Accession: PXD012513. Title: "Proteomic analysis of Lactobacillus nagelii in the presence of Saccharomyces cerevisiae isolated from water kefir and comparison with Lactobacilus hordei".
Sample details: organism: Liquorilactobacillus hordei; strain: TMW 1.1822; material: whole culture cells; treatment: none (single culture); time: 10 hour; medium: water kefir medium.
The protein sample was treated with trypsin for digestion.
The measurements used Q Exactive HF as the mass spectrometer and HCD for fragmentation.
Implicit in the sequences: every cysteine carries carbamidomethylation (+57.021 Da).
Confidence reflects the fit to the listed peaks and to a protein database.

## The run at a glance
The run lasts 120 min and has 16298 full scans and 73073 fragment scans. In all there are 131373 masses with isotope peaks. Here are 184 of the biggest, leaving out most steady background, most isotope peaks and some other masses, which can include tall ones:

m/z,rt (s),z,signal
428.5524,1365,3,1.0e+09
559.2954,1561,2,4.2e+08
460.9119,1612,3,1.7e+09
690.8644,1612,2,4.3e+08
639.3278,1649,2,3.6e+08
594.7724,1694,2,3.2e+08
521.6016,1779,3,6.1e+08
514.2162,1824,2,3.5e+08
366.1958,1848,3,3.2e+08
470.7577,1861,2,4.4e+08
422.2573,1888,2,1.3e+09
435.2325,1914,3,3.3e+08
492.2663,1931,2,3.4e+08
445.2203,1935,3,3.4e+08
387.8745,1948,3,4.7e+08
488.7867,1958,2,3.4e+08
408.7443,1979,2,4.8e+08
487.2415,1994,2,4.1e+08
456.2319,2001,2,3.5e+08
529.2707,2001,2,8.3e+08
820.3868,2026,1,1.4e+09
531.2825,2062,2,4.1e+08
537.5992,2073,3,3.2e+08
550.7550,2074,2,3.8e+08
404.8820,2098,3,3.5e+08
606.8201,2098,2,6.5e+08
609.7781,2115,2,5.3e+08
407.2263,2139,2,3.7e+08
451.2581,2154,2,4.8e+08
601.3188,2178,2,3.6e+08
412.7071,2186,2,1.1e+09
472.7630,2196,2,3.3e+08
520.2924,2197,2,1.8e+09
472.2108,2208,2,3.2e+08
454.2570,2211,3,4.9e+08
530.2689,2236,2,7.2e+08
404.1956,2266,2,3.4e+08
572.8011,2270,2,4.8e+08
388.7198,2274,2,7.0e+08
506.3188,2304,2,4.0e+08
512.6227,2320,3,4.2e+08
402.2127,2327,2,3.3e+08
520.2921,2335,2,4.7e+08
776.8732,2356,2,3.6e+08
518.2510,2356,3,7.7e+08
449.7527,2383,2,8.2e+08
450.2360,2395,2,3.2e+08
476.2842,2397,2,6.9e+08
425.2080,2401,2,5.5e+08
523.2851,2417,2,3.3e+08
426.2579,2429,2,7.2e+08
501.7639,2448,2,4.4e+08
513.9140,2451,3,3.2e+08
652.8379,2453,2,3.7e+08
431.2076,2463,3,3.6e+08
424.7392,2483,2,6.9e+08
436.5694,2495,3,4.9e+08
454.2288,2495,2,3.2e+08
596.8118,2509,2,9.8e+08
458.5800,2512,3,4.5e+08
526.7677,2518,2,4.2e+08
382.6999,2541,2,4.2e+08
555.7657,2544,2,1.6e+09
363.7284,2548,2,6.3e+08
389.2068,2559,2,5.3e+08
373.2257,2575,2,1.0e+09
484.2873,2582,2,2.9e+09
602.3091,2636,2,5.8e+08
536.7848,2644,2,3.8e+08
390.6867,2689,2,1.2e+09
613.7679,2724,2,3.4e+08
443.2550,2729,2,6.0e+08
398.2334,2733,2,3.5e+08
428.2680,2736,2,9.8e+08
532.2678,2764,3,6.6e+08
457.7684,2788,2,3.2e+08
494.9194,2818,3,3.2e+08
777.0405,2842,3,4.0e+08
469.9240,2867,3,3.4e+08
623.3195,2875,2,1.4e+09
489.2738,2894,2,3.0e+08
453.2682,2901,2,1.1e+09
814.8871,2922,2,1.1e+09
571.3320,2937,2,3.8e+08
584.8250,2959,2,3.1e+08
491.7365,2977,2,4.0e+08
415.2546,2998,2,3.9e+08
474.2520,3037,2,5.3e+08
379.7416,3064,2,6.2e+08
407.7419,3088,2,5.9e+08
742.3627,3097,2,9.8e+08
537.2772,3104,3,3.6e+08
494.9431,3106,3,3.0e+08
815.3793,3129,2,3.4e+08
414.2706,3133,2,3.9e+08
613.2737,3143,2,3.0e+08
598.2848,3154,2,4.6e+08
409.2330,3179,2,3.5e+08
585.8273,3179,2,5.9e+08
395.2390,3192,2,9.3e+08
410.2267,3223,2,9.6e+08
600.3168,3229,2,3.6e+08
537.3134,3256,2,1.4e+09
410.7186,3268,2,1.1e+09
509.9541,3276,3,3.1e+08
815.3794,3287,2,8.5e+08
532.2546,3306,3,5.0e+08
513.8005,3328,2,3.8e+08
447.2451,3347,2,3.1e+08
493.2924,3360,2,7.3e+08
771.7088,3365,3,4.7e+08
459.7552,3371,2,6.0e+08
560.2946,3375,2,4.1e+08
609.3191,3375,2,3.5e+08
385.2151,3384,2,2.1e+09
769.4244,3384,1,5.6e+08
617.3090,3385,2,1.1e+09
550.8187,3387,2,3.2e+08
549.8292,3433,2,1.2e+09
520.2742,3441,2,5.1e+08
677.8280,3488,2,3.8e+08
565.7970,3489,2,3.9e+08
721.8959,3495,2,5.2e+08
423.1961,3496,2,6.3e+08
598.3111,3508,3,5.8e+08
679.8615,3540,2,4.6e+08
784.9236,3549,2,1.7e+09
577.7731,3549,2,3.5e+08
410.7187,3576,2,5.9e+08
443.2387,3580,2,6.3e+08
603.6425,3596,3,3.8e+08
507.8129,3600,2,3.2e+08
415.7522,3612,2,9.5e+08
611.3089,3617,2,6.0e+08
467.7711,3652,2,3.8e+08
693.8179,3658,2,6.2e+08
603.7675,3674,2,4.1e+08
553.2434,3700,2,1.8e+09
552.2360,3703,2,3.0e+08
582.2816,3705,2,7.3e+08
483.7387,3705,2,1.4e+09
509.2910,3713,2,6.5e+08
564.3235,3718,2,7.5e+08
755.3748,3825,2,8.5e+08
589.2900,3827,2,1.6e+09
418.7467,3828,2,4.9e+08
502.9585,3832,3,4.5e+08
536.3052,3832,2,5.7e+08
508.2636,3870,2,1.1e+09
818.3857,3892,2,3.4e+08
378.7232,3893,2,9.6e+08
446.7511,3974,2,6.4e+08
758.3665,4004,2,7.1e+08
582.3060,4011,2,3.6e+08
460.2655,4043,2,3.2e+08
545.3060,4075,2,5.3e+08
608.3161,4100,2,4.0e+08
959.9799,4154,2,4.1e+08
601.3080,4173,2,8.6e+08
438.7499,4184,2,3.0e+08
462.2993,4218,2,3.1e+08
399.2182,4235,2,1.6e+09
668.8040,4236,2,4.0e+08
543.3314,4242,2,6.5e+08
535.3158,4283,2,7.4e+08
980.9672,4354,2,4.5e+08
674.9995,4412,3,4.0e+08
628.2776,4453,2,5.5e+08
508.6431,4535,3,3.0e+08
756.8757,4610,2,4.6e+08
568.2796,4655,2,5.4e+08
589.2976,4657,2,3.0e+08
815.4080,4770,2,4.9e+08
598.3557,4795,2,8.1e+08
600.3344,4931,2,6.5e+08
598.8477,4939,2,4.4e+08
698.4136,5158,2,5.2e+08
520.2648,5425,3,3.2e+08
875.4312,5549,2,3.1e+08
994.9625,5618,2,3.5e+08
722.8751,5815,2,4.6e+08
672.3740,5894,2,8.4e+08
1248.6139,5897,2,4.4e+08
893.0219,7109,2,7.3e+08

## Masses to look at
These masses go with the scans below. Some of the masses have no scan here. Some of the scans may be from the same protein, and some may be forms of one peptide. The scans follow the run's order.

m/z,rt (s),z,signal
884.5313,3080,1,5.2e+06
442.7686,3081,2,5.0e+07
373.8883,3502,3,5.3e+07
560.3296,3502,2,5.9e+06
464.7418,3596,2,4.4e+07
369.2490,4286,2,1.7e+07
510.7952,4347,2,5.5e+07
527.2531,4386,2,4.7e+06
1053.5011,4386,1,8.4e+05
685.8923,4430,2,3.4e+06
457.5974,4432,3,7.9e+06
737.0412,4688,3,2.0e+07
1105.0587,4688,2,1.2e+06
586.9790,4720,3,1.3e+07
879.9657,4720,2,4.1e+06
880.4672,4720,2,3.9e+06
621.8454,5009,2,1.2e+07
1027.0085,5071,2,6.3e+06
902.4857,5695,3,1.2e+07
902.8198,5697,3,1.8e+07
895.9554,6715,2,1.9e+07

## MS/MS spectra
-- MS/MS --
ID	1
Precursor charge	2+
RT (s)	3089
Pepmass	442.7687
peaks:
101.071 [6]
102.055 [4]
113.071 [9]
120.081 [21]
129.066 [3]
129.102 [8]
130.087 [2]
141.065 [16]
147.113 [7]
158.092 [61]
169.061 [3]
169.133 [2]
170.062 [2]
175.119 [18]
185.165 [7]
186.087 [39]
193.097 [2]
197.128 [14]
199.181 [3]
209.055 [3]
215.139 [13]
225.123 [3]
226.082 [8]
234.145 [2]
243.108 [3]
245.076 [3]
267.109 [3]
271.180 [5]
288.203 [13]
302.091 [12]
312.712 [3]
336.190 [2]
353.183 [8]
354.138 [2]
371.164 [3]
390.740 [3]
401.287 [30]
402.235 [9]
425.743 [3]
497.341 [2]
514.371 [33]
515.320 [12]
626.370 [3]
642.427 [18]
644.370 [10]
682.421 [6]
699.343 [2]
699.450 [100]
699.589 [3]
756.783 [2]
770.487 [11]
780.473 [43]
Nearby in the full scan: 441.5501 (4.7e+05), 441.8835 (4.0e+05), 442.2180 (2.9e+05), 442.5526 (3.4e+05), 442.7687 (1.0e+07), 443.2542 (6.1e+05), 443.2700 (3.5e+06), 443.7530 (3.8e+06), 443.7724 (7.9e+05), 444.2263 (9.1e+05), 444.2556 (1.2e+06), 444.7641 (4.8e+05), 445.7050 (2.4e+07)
Call: NAGQIILR
Confidence: high, 99%
Interpreted peaks:
699.450	y(6)
158.092	a(2)
186.087	b(2)
514.371	y(4)
401.287	y(3)
175.119	y(1)
642.427	y(5)
288.203	y(2)
770.487	y(7)
226.082	b(3)-NH3
682.421	y(6)-NH3
101.071	imm. Q
271.180	y(2)-NH3
243.108	b(3)
169.061	b(2)-NH3
371.164	b(4)
129.066	internal AG
354.138	b(4)-NH3
497.341	y(4)-NH3

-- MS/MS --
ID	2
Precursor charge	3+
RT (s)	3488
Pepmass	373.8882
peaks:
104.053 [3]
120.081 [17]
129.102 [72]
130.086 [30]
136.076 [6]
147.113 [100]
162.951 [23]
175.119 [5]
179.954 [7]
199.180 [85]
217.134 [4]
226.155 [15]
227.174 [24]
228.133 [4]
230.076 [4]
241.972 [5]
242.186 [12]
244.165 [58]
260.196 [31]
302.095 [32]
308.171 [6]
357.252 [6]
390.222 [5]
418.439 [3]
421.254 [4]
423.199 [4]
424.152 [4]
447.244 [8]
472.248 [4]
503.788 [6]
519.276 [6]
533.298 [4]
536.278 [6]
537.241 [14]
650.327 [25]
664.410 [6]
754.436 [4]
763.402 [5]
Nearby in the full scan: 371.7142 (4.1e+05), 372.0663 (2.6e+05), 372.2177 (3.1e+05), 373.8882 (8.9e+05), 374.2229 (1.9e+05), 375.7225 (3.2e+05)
Call: LLNDGHLIPK
Confidence: high, 99%
Interpreted peaks:
147.113	y(1)
199.180	a(2)
129.102	y(1)-H2O
244.165	y(2)
130.086	y(1)-NH3
650.327	b(6)
227.174	b(2)
226.155	y(2)-H2O
447.244	y(8) 2+
308.171	internal GHL
357.252	y(3)
664.410	y(6)
503.788	y(9) 2+
390.222	y(7) 2+
763.402	b(7)
421.254	internal GHLI
423.199	internal DGHL
230.076	internal ND
228.133	internal LN

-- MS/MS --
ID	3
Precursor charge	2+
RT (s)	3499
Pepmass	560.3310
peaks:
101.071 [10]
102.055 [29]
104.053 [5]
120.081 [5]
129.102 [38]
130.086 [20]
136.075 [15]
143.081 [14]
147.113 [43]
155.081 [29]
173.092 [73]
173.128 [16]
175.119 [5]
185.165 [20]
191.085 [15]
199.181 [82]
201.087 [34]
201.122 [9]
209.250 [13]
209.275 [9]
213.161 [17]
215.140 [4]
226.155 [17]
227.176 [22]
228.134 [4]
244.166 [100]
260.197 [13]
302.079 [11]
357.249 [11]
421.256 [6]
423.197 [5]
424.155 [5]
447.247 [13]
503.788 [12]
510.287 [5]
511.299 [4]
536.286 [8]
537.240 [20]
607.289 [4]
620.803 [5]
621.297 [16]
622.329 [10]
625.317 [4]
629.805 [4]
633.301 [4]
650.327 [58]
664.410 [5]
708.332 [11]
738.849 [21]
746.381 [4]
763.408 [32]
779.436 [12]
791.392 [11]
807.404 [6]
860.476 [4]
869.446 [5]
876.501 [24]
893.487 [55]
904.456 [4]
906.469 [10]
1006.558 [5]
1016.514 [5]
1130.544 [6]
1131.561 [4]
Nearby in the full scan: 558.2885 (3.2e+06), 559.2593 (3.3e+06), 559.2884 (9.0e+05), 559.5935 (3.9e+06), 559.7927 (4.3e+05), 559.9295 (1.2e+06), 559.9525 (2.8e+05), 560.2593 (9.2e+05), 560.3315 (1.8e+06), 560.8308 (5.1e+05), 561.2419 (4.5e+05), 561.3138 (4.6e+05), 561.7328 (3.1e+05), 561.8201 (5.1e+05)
The same neutral mass as scan 2, in a different charge state and at about the same time. The peaks in common include scan 2's b(6), b(7), y(1), y(2), y(3), y(6), y(8) 2+ and y(9) 2+.
Call: LLNDGHLIPK
Confidence: high, 99%
Interpreted peaks:
244.166	y(2)
199.181	a(2)
650.327	b(6)
893.487	y(8)
147.113	y(1)
129.102	y(1)-H2O
763.408	b(7)
876.501	b(8)
227.176	b(2)
130.086	y(1)-NH3
226.155	y(2)-H2O
447.247	y(8) 2+
503.788	y(9) 2+
779.436	y(7)
357.249	y(3)
622.329	a(6)
421.256	internal GHLI
664.410	y(6)
423.197	internal DGHL
1006.558	y(9)
424.155	internal NDGH
746.381	b(7)-NH3
633.301	b(6)-NH3
228.134	internal LN
Apparently also in the isolation window: LVVVTGMSGAGK/2 at m/z 559.81, with b(2) 213.161, y(7) 607.289, y(8) 708.332, y(9) 807.404, y(10) 906.469

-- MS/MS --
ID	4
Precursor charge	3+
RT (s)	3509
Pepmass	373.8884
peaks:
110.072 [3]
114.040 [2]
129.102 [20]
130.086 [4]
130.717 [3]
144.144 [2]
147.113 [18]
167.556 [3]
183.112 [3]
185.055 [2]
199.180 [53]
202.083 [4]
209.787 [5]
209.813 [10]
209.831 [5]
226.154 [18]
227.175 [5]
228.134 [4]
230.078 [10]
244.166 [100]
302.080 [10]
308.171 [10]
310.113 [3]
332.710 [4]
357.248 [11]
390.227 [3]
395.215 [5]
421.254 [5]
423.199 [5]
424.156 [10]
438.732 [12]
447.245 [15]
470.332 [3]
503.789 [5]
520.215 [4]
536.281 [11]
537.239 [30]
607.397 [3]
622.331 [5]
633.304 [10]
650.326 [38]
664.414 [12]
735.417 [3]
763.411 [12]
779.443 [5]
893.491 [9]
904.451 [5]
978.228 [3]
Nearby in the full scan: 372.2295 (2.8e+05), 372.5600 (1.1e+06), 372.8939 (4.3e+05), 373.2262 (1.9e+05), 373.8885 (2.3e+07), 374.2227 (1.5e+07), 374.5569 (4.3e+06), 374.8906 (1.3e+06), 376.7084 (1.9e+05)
Same precursor as scan 2 and at about the same time. The peaks in common include scan 2's b(7), y(1), y(2), y(3), y(6), y(7) 2+, y(8) 2+ and y(9) 2+.
Call: LLNDGHLIPK
Confidence: high, 99%
Interpreted peaks:
244.166	y(2)
199.180	a(2)
650.326	b(6)
129.102	y(1)-H2O
147.113	y(1)
226.154	y(2)-H2O
447.245	y(8) 2+
763.411	b(7)
438.732	y(8)-NH3 2+
664.414	y(6)
357.248	y(3)
633.304	b(6)-NH3
230.078	internal ND
308.171	internal GHL
424.156	internal NDGH
893.491	y(8)
227.175	b(2)
622.331	a(6)
779.443	y(7)
503.789	y(9) 2+
423.199	internal DGHL
421.254	internal GHLI
130.086	y(1)-NH3
202.083	internal ND-CO
228.134	internal LN
332.710	y(6) 2+
110.072	imm. H
390.227	y(7) 2+
607.397	y(5)
310.113	internal DGH
470.332	y(4)
735.417	a(7)

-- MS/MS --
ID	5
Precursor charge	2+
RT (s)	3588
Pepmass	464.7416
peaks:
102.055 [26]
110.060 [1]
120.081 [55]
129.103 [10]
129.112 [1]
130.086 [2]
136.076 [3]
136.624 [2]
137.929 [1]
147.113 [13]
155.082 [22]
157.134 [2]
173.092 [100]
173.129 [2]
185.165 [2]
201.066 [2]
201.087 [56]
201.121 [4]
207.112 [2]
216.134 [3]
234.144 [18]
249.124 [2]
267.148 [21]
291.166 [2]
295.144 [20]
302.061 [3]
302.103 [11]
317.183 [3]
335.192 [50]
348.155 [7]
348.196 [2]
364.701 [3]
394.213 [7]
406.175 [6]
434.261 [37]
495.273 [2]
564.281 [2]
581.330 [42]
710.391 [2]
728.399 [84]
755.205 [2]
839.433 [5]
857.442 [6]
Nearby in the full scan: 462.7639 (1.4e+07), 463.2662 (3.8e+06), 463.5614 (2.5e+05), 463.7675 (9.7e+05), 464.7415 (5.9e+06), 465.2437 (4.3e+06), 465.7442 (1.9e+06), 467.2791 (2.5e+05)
Call: AEFFVTSK
Confidence: high, 99%
Interpreted peaks:
173.092	a(2)
728.399	y(6)
201.087	b(2)
120.081	imm. F
335.192	y(3)
581.330	y(5)
434.261	y(4)
102.055	imm. E
267.148	internal FF-CO
295.144	internal FF
234.144	y(2)
147.113	y(1)
129.103	y(1)-H2O
348.155	b(3)
394.213	internal FFV
857.442	y(7)
839.433	y(7)-H2O
364.701	y(6) 2+
317.183	y(3)-H2O
216.134	y(2)-H2O
130.086	y(1)-NH3
291.166	y(5) 2+
710.391	y(6)-H2O

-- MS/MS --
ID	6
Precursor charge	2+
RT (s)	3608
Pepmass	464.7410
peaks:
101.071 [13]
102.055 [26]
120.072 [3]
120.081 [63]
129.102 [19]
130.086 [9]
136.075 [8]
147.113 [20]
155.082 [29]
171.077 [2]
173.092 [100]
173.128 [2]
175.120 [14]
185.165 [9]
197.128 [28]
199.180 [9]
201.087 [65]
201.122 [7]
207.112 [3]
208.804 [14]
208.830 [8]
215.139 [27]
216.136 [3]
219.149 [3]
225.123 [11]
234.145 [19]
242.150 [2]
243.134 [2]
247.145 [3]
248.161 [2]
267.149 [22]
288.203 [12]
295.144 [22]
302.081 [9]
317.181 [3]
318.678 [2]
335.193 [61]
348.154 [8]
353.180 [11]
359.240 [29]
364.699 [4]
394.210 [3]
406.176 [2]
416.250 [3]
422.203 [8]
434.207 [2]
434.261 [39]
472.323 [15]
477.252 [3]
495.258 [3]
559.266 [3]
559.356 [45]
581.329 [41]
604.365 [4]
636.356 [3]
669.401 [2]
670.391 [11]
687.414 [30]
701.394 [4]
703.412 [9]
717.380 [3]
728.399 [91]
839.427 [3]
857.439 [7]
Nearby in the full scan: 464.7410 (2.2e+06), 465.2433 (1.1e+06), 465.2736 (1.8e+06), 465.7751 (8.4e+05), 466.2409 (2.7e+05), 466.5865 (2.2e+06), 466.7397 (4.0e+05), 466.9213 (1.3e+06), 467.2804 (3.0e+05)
Same precursor as scan 5 and at about the same time. Recurring here: scan 5's y(1), y(2), y(3), y(4), y(5), y(6), y(6) 2+ and y(7).
Call: AEFFVTSK
Confidence: high, 99%
Interpreted peaks:
173.092	a(2)
728.399	y(6)
201.087	b(2)
120.081	imm. F
335.193	y(3)
581.329	y(5)
434.261	y(4)
102.055	imm. E
295.144	internal FF
267.149	internal FF-CO
147.113	y(1)
129.102	y(1)-H2O
234.145	y(2)
130.086	y(1)-NH3
348.154	b(3)
201.122	internal VT
857.439	y(7)
364.699	y(6) 2+
247.145	internal FV
394.210	internal FFV
839.427	y(7)-H2O
416.250	y(4)-H2O
317.181	y(3)-H2O
495.258	internal FFVT
216.136	y(2)-H2O
219.149	internal FV-CO
173.128	internal VT-CO
Apparently also in the isolation window: ELQSLALR/2 at m/z 465.27, with y(1) 175.120, b(2) 243.134, y(2) 288.203, y(3) 359.240, y(4) 472.323, y(5) 559.356, y(6) 687.414

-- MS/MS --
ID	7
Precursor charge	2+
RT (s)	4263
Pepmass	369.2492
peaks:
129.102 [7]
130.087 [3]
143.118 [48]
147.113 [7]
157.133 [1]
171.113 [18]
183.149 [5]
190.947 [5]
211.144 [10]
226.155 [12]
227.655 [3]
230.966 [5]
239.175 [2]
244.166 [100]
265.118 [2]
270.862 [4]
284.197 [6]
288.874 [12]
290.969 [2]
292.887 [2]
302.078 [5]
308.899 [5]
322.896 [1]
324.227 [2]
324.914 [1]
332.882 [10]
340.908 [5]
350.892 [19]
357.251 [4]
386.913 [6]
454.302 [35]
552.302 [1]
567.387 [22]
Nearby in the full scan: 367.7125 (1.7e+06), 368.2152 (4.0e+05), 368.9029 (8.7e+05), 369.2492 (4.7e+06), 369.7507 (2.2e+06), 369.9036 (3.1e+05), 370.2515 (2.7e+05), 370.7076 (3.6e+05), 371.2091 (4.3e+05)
Call: GIIPIPK
Confidence: fairly high, 95%
Also possible: GILPIPK [very low, 5%]
Interpreted peaks for the leading candidate:
244.166	y(2)
143.118	a(2)
454.302	y(4)
567.387	y(5)
171.113	b(2)
226.155	y(2)-H2O
211.144	internal IP
129.102	y(1)-H2O
147.113	y(1)
284.197	b(3)
183.149	internal IP-CO
357.251	y(3)
227.655	y(4) 2+
130.087	y(1)-NH3
324.227	internal IIP

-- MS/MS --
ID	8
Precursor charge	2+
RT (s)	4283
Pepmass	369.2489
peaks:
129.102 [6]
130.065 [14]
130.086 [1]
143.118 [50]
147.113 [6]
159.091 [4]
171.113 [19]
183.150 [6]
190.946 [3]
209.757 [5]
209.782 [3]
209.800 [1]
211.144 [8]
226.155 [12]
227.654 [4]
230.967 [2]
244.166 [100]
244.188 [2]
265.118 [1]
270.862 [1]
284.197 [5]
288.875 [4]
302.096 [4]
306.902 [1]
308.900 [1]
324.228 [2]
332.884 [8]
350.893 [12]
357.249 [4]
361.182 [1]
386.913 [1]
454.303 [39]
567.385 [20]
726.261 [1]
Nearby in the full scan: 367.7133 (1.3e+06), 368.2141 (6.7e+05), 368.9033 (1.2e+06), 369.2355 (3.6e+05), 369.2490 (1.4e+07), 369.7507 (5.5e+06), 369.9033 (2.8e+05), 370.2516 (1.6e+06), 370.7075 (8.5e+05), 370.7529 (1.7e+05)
The same precursor as scan 7 and at about the same time. Recurring here: that scan's b(2), b(3), y(1), y(2), y(3), y(4), y(4) 2+ and y(5).
Call: GIIPIPK
Confidence: fairly high, 95%
Also possible: GILPIPK [very low, 5%]
Interpreted peaks for the leading candidate:
244.166	y(2)
143.118	a(2)
454.303	y(4)
567.385	y(5)
171.113	b(2)
226.155	y(2)-H2O
211.144	internal IP
147.113	y(1)
183.150	internal IP-CO
129.102	y(1)-H2O
284.197	b(3)
357.249	y(3)
227.654	y(4) 2+
324.228	internal IIP
130.086	y(1)-NH3

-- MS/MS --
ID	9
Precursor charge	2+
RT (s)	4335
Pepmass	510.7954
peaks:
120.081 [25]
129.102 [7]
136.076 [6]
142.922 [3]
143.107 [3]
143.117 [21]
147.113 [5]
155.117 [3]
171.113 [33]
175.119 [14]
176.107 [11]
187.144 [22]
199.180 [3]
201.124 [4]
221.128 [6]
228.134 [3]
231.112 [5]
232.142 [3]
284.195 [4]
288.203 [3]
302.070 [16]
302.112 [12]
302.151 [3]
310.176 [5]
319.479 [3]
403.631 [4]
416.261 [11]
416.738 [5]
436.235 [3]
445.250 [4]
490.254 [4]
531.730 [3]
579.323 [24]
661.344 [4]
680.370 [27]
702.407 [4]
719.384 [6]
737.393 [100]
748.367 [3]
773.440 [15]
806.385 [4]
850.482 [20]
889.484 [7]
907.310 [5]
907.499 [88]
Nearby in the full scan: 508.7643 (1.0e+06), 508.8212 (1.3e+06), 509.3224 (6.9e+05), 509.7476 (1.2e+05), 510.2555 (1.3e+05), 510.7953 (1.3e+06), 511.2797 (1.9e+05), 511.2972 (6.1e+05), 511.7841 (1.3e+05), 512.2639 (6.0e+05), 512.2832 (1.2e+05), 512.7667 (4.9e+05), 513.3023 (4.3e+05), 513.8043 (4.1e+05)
Call: IGLGTYQIR
Confidence: high, 99%
Interpreted peaks:
737.393	y(6)
907.499	y(8)
171.113	b(2)
680.370	y(5)
579.323	y(4)
143.117	a(2)
850.482	y(7)
175.119	y(1)
416.261	y(3)
889.484	y(8)-H2O
719.384	y(6)-H2O
136.076	imm. Y
416.738	y(7)-H2O 2+
445.250	y(8)-H2O 2+
284.195	b(3)
288.203	y(2)
228.134	internal GLG

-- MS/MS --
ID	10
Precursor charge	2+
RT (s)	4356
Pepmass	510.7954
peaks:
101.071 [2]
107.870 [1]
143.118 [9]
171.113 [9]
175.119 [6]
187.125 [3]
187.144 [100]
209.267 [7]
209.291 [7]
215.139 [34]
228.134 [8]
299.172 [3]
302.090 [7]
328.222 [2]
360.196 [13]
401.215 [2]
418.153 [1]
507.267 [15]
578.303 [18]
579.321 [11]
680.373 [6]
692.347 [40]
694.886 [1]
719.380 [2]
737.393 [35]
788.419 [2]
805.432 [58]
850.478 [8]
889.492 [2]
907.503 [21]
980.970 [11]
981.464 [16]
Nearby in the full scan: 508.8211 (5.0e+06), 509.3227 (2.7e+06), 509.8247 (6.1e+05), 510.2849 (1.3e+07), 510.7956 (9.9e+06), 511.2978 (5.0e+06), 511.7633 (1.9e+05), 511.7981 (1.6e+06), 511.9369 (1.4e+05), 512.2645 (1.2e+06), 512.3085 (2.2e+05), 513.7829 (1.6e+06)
The same precursor as scan 9 and at about the same time. Recurring here: scan 9's b(2), y(1), y(4), y(5), y(6), y(7) and y(8).
Call: IGLGTYQIR
Confidence: high, 99%
Interpreted peaks:
737.393	y(6)
907.503	y(8)
360.196	y(6)-H2O 2+
579.321	y(4)
171.113	b(2)
143.118	a(2)
228.134	internal GLG
850.478	y(7)
680.373	y(5)
175.119	y(1)
101.071	imm. Q
889.492	y(8)-H2O
719.380	y(6)-H2O
Apparently also in the isolation window: TILNAFANR/2 at m/z 510.28, with b(2) 215.139, b(3) 328.222, y(4) 507.267, y(5) 578.303, y(6) 692.347, y(7) 805.432

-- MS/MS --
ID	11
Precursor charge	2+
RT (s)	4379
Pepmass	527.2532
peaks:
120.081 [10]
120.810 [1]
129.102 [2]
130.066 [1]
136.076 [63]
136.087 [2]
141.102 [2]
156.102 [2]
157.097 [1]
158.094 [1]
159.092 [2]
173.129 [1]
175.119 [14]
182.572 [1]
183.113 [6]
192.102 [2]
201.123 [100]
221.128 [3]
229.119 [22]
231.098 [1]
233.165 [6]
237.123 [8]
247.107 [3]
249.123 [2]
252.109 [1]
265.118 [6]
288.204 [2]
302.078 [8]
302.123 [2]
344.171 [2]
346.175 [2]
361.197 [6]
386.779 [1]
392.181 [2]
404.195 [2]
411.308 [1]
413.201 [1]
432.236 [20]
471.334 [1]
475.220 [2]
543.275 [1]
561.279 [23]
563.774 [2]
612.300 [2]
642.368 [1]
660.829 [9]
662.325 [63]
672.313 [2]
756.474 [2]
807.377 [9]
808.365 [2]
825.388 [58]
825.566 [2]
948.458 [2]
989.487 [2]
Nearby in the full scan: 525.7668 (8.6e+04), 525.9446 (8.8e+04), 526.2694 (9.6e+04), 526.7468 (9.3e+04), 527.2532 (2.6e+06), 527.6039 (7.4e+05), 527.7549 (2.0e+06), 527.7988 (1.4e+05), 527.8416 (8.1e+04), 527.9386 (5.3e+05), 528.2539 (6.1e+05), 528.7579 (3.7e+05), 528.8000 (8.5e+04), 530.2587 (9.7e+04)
Call: DLYTEAWR
Confidence: high, 99%
Interpreted peaks:
201.123	a(2)
662.325	y(5)
136.076	imm. Y
825.388	y(6)
561.279	y(4)
229.119	b(2)
432.236	y(3)
175.119	y(1)
807.377	y(6)-H2O
237.123	internal YT-CO
361.197	y(2)
265.118	internal YT
247.107	internal YT-H2O
344.171	y(2)-NH3
392.181	b(3)
404.195	y(6)-H2O 2+
808.365	y(6)-NH3
475.220	b(4)-H2O
159.092	imm. W
543.275	y(4)-H2O
413.201	y(6) 2+
158.094	y(1)-NH3
231.098	internal TE

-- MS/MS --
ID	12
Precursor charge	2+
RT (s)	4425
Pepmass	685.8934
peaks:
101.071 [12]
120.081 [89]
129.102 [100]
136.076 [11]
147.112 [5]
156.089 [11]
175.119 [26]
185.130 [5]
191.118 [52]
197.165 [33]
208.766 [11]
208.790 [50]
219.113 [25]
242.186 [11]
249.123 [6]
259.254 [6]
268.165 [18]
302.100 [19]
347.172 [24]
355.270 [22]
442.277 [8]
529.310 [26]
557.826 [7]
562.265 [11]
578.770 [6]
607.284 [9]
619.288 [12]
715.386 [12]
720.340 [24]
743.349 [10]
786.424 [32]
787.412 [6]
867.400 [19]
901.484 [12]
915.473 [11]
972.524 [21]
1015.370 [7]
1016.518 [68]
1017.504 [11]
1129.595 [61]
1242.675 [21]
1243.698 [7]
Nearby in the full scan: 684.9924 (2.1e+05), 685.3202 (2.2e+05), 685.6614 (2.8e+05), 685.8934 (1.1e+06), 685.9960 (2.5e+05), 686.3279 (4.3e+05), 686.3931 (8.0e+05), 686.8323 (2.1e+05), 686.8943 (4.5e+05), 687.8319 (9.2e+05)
Call: KIITEAWSPLGR
Confidence: high, 99%
Interpreted peaks:
1016.518	y(9)
1129.595	y(10)
786.424	y(7)
529.310	y(5)
175.119	y(1)
355.270	b(3)
1242.675	y(11)
268.165	internal PLG
715.386	y(6)
915.473	y(8)
242.186	b(2)
442.277	y(4)

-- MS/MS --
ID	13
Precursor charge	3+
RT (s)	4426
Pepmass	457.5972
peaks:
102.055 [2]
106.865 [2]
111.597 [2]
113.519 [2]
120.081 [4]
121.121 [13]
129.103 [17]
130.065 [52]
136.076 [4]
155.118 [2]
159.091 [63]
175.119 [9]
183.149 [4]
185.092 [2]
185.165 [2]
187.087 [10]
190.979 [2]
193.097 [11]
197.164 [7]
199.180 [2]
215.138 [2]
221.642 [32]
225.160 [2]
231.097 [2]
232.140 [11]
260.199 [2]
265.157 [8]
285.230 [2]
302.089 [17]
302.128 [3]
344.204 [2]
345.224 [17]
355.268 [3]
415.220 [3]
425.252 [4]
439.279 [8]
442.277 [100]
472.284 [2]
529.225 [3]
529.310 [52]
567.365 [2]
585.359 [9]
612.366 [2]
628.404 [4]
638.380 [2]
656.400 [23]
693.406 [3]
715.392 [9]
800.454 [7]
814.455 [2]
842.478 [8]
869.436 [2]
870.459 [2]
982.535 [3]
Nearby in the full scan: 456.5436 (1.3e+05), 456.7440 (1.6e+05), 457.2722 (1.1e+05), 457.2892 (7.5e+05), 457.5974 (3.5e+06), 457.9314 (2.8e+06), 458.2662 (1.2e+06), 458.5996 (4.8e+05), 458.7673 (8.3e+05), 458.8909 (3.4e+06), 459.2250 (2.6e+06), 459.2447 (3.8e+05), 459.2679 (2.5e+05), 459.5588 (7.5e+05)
Same neutral mass as scan 12, at another charge and at about the same time. Shared peaks include scan 12's b(3), y(1), y(4), y(5) and y(6).
Call: KIITEAWSPLGR
Confidence: high, 99%
Interpreted peaks:
442.277	y(4)
159.091	imm. W
529.310	y(5)
221.642	y(4) 2+
656.400	b(6)
345.224	y(3)
232.140	y(2)
715.392	y(6)
175.119	y(1)
585.359	b(5)
842.478	b(7)
265.157	y(5) 2+
628.404	a(6)
425.252	y(4)-NH3
415.220	internal ITEA
355.268	b(3)
231.097	internal TE
185.092	internal SP
215.138	internal IT
225.160	b(2)-NH3
638.380	b(6)-H2O
102.055	imm. E

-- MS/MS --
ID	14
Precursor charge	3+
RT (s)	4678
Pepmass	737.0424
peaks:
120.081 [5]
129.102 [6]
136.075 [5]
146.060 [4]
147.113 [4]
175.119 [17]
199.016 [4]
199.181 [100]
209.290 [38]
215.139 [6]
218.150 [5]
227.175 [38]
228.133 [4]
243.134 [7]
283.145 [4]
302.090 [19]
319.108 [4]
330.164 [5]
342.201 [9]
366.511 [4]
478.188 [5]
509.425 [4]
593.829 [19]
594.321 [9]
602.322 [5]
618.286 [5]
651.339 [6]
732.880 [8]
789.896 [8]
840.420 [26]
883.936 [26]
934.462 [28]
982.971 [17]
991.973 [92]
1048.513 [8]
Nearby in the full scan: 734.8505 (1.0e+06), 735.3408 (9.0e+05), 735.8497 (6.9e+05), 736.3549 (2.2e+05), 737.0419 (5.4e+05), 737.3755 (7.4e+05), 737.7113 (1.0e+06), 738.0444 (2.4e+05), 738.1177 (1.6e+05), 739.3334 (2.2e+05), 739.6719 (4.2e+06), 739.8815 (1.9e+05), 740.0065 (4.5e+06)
Call: LLDTSTNYDSEGIVGEAIRR
Confidence: high, 99%
Interpreted peaks:
199.181	a(2)
991.973	y(18) 2+
227.175	b(2)
934.462	y(17) 2+
883.936	y(16) 2+
840.420	y(15) 2+
593.829	y(11) 2+
982.971	y(18)-H2O 2+
175.119	y(1)
342.201	b(3)
732.880	y(13) 2+
789.896	y(14) 2+
1048.513	y(19) 2+
651.339	y(12) 2+
136.075	imm. Y
330.164	internal LDT

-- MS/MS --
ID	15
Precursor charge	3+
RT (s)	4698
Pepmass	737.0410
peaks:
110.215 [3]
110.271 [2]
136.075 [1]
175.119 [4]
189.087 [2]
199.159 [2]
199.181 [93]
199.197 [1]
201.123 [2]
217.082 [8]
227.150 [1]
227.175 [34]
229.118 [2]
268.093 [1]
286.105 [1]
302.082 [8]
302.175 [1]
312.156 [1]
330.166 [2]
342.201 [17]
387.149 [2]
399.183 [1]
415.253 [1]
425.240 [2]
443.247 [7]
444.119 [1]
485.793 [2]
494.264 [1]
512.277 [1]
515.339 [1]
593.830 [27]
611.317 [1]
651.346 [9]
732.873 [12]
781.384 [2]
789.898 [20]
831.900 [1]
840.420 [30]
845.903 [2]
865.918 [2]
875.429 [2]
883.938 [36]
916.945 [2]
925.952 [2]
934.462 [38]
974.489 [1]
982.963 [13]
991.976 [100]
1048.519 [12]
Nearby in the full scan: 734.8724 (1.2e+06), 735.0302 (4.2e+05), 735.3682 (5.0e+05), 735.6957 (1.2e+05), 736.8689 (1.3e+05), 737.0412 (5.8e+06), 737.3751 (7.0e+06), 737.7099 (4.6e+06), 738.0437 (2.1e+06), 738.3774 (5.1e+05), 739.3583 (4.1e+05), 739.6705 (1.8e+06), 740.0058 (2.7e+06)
The same precursor as scan 14 and at about the same time. The peaks in common include scan 14's y(12) 2+, y(13) 2+, y(14) 2+, y(15) 2+, y(16) 2+, y(17) 2+, y(18) 2+ and y(19) 2+.
Call: LLDTSTNYDSEGIVGEAIRR
Confidence: high, 99%
Interpreted peaks:
991.976	y(18) 2+
199.181	a(2)
934.462	y(17) 2+
883.938	y(16) 2+
227.175	b(2)
840.420	y(15) 2+
593.830	y(11) 2+
789.898	y(14) 2+
342.201	b(3)
982.963	y(18)-H2O 2+
732.873	y(13) 2+
1048.519	y(19) 2+
651.346	y(12) 2+
217.082	internal DT
443.247	b(4)
175.119	y(1)
189.087	internal TS
330.166	internal LDT
875.429	y(16)-NH3 2+
485.793	y(9) 2+
781.384	y(14)-NH3 2+
925.952	y(17)-NH3 2+
229.118	internal LD
425.240	b(4)-H2O
201.123	internal LD-CO
136.075	imm. Y
515.339	y(4)
415.253	a(4)
831.900	y(15)-NH3 2+
512.277	b(5)-H2O
312.156	internal LDT-H2O

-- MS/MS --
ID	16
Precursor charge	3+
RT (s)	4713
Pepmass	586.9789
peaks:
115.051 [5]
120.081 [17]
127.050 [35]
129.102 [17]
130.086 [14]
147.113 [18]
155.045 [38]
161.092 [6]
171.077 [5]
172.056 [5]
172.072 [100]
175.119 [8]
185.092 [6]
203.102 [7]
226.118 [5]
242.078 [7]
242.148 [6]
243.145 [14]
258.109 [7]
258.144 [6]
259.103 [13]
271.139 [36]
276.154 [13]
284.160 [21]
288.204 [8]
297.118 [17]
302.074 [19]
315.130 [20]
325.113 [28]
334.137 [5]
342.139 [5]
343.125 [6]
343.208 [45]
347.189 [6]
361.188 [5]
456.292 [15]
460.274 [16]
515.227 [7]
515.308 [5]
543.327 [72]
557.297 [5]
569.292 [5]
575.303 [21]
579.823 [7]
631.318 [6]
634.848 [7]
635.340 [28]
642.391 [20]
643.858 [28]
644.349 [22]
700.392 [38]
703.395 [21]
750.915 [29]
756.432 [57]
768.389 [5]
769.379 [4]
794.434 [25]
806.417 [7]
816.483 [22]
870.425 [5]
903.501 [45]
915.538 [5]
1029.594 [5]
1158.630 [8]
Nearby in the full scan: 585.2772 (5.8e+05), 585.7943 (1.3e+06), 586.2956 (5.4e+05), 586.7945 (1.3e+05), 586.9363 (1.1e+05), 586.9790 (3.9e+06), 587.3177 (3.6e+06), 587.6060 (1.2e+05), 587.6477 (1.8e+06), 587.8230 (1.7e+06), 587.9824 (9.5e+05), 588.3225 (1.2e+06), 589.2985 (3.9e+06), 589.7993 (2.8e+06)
Call: GNSTLQENVIKDLAEK
Confidence: high, 99%
Interpreted peaks:
172.072	b(2)
155.045	b(2)-NH3
700.392	y(12) 2+
750.915	y(13) 2+
635.340	y(11)-NH3 2+
643.858	y(11) 2+
794.434	y(14) 2+
816.483	y(7)
575.303	y(5)
703.395	y(6)
147.113	y(1)
129.102	y(1)-H2O
460.274	y(4)
130.086	y(1)-NH3
276.154	y(2)
259.103	b(3)
1158.630	y(10)
258.109	internal QE
634.848	y(11)-H2O 2+
242.078	b(3)-NH3
579.823	y(10) 2+
258.144	y(2)-H2O
343.125	b(4)-NH3
347.189	y(3)
242.148	internal LQ
1029.594	y(9)
342.139	b(4)-H2O
557.297	y(5)-H2O
915.538	y(8)
Apparently also in the isolation window: GNVFNVSIPAR/2 at m/z 587.32, with y(1) 175.119, b(3) 271.139, y(3) 343.208, y(4) 456.292, y(5) 543.327, b(6) 631.318, y(6) 642.391, y(7) 756.432, y(8) 903.501

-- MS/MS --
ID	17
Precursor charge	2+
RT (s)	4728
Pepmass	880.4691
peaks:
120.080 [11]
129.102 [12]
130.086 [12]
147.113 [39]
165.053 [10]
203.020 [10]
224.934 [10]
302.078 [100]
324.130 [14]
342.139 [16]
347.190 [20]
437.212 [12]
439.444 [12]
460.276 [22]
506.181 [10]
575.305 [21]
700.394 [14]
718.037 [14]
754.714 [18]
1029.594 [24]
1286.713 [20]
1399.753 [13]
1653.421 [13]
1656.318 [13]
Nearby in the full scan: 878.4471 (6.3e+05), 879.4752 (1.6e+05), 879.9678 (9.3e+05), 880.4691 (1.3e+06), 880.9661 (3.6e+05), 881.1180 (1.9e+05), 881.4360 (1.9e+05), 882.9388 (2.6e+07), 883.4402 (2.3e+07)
Call: GNSTLQENVIKDLAEK with an M+1 precursor
Confidence: fairly high, 90%
Interpreted peaks:
147.113	y(1)
1029.594	y(9)
460.276	y(4)
575.305	y(5)
347.190	y(3)
342.139	b(4)-H2O
700.394	y(12) 2+
130.086	y(1)-NH3
129.102	y(1)-H2O

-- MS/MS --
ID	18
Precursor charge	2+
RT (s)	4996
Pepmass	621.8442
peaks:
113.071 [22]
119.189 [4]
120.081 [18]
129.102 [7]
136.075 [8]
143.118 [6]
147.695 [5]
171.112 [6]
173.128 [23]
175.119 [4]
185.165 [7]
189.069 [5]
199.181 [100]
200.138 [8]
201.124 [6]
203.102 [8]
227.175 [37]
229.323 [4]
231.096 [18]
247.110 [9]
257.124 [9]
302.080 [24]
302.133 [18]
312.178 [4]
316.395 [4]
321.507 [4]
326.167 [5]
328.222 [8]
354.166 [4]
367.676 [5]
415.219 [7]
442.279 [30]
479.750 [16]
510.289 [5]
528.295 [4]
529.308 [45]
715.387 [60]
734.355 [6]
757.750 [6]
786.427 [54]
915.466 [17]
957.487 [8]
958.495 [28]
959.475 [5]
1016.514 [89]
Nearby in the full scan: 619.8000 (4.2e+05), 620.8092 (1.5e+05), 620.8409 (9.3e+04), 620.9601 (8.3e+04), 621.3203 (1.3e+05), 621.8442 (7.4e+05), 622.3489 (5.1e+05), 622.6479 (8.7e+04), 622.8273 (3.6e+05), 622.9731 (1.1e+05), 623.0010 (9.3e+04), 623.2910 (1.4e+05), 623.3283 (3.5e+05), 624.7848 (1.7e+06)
Against scan 13, the neutral mass is about 128.10 Da lighter. Shared peaks include that scan's y(1), y(4), y(5) and y(6). Moved by the same mass: that scan's b(3) to 227.175 (b(2) here).
Call: IITEAWSPLGR
Confidence: high, 99%
Interpreted peaks:
199.181	a(2)
1016.514	y(9)
715.387	y(6)
786.427	y(7)
529.308	y(5)
227.175	b(2)
442.279	y(4)
302.133	internal TEA
231.096	internal TE
915.466	y(8)
203.102	internal TE-CO
328.222	b(3)
415.219	internal ITEA
143.118	internal LG-CO
171.112	internal LG
510.289	b(5)-H2O
175.119	y(1)

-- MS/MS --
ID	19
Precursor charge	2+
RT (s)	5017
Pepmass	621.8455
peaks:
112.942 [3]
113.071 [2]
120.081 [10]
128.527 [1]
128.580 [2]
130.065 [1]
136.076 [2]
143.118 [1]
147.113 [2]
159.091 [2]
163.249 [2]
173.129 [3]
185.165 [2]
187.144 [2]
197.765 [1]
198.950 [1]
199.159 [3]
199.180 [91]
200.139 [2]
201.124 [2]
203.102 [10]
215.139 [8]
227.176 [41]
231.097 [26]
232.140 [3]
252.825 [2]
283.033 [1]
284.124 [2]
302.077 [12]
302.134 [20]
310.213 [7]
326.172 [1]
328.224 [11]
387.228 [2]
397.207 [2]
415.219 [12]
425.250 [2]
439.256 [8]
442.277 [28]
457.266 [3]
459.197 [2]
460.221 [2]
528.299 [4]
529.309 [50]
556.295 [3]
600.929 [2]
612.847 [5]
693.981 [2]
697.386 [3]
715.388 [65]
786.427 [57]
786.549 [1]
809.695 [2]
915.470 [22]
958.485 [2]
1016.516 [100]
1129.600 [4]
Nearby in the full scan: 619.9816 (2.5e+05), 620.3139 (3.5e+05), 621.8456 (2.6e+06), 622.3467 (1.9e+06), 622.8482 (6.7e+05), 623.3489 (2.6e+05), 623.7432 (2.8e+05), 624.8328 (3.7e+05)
Same precursor as scan 18 and at about the same time. The peaks in common include that scan's b(2), b(3), y(4), y(5), y(6), y(7), y(8) and y(9).
Call: IITEAWSPLGR
Confidence: high, 99%
Interpreted peaks:
1016.516	y(9)
199.180	a(2)
715.388	y(6)
786.427	y(7)
529.309	y(5)
227.176	b(2)
442.277	y(4)
231.097	internal TE
915.470	y(8)
302.134	internal TEA
415.219	internal ITEA
328.224	b(3)
203.102	internal TE-CO
215.139	internal IT
439.256	b(4)-H2O
310.213	b(3)-H2O
612.847	p-H2O 2+
528.299	b(5)
1129.600	y(10)
556.295	y(10)-H2O 2+
232.140	y(2)
457.266	b(4)
187.144	internal IT-CO
425.250	y(4)-NH3
284.124	internal TEA-H2O
159.091	imm. W

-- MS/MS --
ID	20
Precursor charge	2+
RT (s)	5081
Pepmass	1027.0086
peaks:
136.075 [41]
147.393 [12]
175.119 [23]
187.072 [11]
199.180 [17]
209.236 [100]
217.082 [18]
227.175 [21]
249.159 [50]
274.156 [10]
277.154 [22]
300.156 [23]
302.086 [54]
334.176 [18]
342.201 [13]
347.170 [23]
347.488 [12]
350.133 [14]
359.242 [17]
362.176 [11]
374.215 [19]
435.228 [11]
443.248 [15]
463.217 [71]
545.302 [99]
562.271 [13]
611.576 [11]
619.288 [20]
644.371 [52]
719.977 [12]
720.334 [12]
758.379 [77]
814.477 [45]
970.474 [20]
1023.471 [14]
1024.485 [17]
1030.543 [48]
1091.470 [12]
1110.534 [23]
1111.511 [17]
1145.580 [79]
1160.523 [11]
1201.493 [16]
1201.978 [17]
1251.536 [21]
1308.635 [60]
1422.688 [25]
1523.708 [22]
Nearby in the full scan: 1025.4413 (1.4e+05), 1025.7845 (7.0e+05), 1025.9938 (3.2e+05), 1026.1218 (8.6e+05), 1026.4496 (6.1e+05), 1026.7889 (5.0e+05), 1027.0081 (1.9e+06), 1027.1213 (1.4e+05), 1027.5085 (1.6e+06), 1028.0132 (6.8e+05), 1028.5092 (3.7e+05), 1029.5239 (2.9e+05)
Against scan 15, this peptide measures about 156.10 Da lighter. Recurring here: that scan's b(2), b(3), b(4) and y(1). Shifted by that mass, divided by the ion's charge: scan 15's y(4) to 359.242 (y(3) here), y(19) 2+ to 970.474 (y(18) 2+ here).
Call: LLDTSTNYDSEGIVGEAIR
Confidence: high, 99%
Interpreted peaks:
545.302	y(5)
1145.580	y(11)
1308.635	y(12)
644.371	y(6)
1030.543	y(10)
814.477	y(8)
136.075	imm. Y
1422.688	y(13)
300.156	internal EGI
175.119	y(1)
1523.708	y(14)
227.175	b(2)
970.474	y(18) 2+
217.082	internal DT
359.242	y(3)
199.180	a(2)
443.248	b(4)
1023.471	b(9)
342.201	b(3)
187.072	internal EG

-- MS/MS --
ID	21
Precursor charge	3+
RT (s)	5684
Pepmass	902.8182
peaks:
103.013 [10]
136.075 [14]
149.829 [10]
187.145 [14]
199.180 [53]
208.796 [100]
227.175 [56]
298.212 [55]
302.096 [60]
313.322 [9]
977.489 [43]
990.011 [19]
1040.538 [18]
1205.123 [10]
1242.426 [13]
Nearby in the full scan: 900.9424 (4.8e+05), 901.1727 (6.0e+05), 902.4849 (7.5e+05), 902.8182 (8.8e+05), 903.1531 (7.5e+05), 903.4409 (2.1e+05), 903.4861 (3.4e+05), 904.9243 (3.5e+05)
Call: IIAATGVTPAVNQIEIHPYWVQER with an M+1 precursor
Confidence: low, 60%
Interpreted peaks:
227.175	b(2)
298.212	b(3)
199.180	a(2)
977.489	y(7)
990.011	y(16) 2+
1040.538	y(17) 2+
136.075	imm. Y

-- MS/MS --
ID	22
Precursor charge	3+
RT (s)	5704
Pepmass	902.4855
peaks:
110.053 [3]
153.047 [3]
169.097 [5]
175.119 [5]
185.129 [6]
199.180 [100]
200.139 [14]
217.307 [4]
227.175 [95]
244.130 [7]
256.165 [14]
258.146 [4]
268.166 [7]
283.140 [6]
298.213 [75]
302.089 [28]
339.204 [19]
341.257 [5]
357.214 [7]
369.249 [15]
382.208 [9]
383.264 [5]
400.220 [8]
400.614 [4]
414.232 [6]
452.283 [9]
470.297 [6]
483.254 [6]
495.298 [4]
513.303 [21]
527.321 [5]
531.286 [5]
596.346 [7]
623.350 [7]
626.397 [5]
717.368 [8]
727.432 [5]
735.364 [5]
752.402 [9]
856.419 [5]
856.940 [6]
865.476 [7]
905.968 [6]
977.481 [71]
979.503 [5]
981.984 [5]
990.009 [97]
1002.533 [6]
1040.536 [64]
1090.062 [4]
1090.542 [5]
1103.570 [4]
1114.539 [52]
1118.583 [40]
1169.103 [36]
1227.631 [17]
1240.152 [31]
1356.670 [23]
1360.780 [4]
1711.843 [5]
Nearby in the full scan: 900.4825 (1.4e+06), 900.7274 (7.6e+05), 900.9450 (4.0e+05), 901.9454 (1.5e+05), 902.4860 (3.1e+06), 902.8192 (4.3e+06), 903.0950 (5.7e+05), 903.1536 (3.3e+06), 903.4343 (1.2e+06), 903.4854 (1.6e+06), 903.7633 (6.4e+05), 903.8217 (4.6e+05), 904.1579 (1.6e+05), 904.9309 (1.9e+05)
Call: IIAATGVTPAVNQIEIHPYWVQER
Confidence: high, 99%
Interpreted peaks:
199.180	a(2)
990.009	y(16) 2+
227.175	b(2)
298.213	b(3)
977.481	y(7)
1040.536	y(17) 2+
1114.539	y(8)
1118.583	y(19) 2+
1169.103	y(20) 2+
1240.152	y(22) 2+
1356.670	y(10)
1227.631	y(9)
369.249	b(4)
256.165	internal IAA
382.208	internal PAVN
452.283	b(5)-H2O
717.368	y(5)
268.166	internal PAV
357.214	internal IAAT
623.350	internal PAVNQI
244.130	internal AAT
905.968	y(14) 2+
470.297	b(5)
185.129	internal IA
531.286	y(4)
626.397	b(7)
527.321	b(6)
1711.843	y(13)
856.419	y(13) 2+
727.432	b(8)
169.097	internal PA
341.257	a(4)
175.119	y(1)
1090.062	y(18) 2+
258.146	internal TGV

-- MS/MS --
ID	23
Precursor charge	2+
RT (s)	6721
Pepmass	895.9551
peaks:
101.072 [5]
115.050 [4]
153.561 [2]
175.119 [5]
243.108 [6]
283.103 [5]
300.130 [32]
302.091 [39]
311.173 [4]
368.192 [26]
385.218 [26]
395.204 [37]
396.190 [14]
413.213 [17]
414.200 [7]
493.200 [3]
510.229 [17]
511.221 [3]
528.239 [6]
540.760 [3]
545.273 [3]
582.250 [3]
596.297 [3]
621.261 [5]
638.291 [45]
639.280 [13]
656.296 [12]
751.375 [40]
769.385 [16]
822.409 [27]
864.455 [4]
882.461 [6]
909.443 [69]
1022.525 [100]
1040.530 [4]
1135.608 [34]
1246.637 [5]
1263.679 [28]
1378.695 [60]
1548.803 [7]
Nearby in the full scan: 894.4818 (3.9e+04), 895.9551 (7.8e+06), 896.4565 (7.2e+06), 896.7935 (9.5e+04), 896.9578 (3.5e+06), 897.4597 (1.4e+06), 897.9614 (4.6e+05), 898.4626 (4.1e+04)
Call: GGQGIDQILSAIQDGYR
Confidence: high, 99%
Interpreted peaks:
1022.525	y(9)
909.443	y(8)
1378.695	y(12)
638.291	y(5)
751.375	y(6)
395.204	y(3)
1135.608	y(10)
300.130	b(4)
1263.679	y(11)
822.409	y(7)
385.218	a(5)
510.229	y(4)
413.213	b(5)
769.385	b(8)
396.190	b(5)-NH3
639.280	b(7)-NH3
656.296	b(7)
1548.803	y(14)
414.200	internal QGID
528.239	b(6)
243.108	b(3)
882.461	b(9)
621.261	y(5)-NH3
283.103	b(4)-NH3
1246.637	y(11)-NH3
101.072	imm. Q
175.119	y(1)
115.050	b(2)
864.455	b(9)-H2O
1040.530	b(11)
511.221	b(6)-NH3
493.200	y(4)-NH3

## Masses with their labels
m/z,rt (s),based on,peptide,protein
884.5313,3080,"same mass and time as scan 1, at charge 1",NAGQIILR,"2,5-diketo-D-gluconic acid reductase (A0A3S6QLN6)"
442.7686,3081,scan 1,NAGQIILR,"2,5-diketo-D-gluconic acid reductase (A0A3S6QLN6)"
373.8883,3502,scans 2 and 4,LLNDGHLIPK,"2,5-diketo-D-gluconic acid reductase (A0A3S6QLN6)"
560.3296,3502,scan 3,LLNDGHLIPK,"2,5-diketo-D-gluconic acid reductase (A0A3S6QLN6)"
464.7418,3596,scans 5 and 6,AEFFVTSK,"2,5-diketo-D-gluconic acid reductase (A0A3S6QLN6)"
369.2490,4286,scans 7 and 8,GIIPIPK,"2,5-diketo-D-gluconic acid reductase (A0A3S6QLN6)"
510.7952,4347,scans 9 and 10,IGLGTYQIR,"2,5-diketo-D-gluconic acid reductase (A0A3S6QLN6)"
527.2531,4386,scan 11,DLYTEAWR,"2,5-diketo-D-gluconic acid reductase (A0A3S6QLN6)"
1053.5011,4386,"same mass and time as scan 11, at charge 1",DLYTEAWR,"2,5-diketo-D-gluconic acid reductase (A0A3S6QLN6)"
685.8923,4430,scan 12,KIITEAWSPLGR,"2,5-diketo-D-gluconic acid reductase (A0A3S6QLN6)"
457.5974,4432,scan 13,KIITEAWSPLGR,"2,5-diketo-D-gluconic acid reductase (A0A3S6QLN6)"
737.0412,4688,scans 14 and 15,LLDTSTNYDSEGIVGEAIRR,"2,5-diketo-D-gluconic acid reductase (A0A3S6QLN6)"
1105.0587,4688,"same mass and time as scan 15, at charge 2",LLDTSTNYDSEGIVGEAIRR,"2,5-diketo-D-gluconic acid reductase (A0A3S6QLN6)"
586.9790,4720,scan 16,GNSTLQENVIKDLAEK,"2,5-diketo-D-gluconic acid reductase (A0A3S6QLN6)"
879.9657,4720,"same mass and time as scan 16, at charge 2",GNSTLQENVIKDLAEK,"2,5-diketo-D-gluconic acid reductase (A0A3S6QLN6)"
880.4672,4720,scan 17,GNSTLQENVIKDLAEK with an M+1 precursor,"2,5-diketo-D-gluconic acid reductase (A0A3S6QLN6)"
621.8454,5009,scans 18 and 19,IITEAWSPLGR,"2,5-diketo-D-gluconic acid reductase (A0A3S6QLN6)"
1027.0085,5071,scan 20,LLDTSTNYDSEGIVGEAIR,"2,5-diketo-D-gluconic acid reductase (A0A3S6QLN6)"
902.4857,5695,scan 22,IIAATGVTPAVNQIEIHPYWVQER,"2,5-diketo-D-gluconic acid reductase (A0A3S6QLN6)"
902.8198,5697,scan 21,IIAATGVTPAVNQIEIHPYWVQER with an M+1 precursor (uncertain),"2,5-diketo-D-gluconic acid reductase (A0A3S6QLN6), if the peptide is right"
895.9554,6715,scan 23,GGQGIDQILSAIQDGYR,"2,5-diketo-D-gluconic acid reductase (A0A3S6QLN6)"

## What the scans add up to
- Scans 1, 2, 3, 4, 5, 6, 7, 8, 9, 10, 11, 12, 13, 14, 15, 16, 17, 18, 19, 20, 22 and 23: 13 peptides of 2,5-diketo-D-gluconic acid reductase (BSQ49_00090, A0A3S6QLN6, Liquorilactobacillus hordei). These scans cover residues 7-62, 68-75, 115-122, 149-172, 181-208, 212-219 and 225-231 of its 279 residues. Scan 21 may belong here too.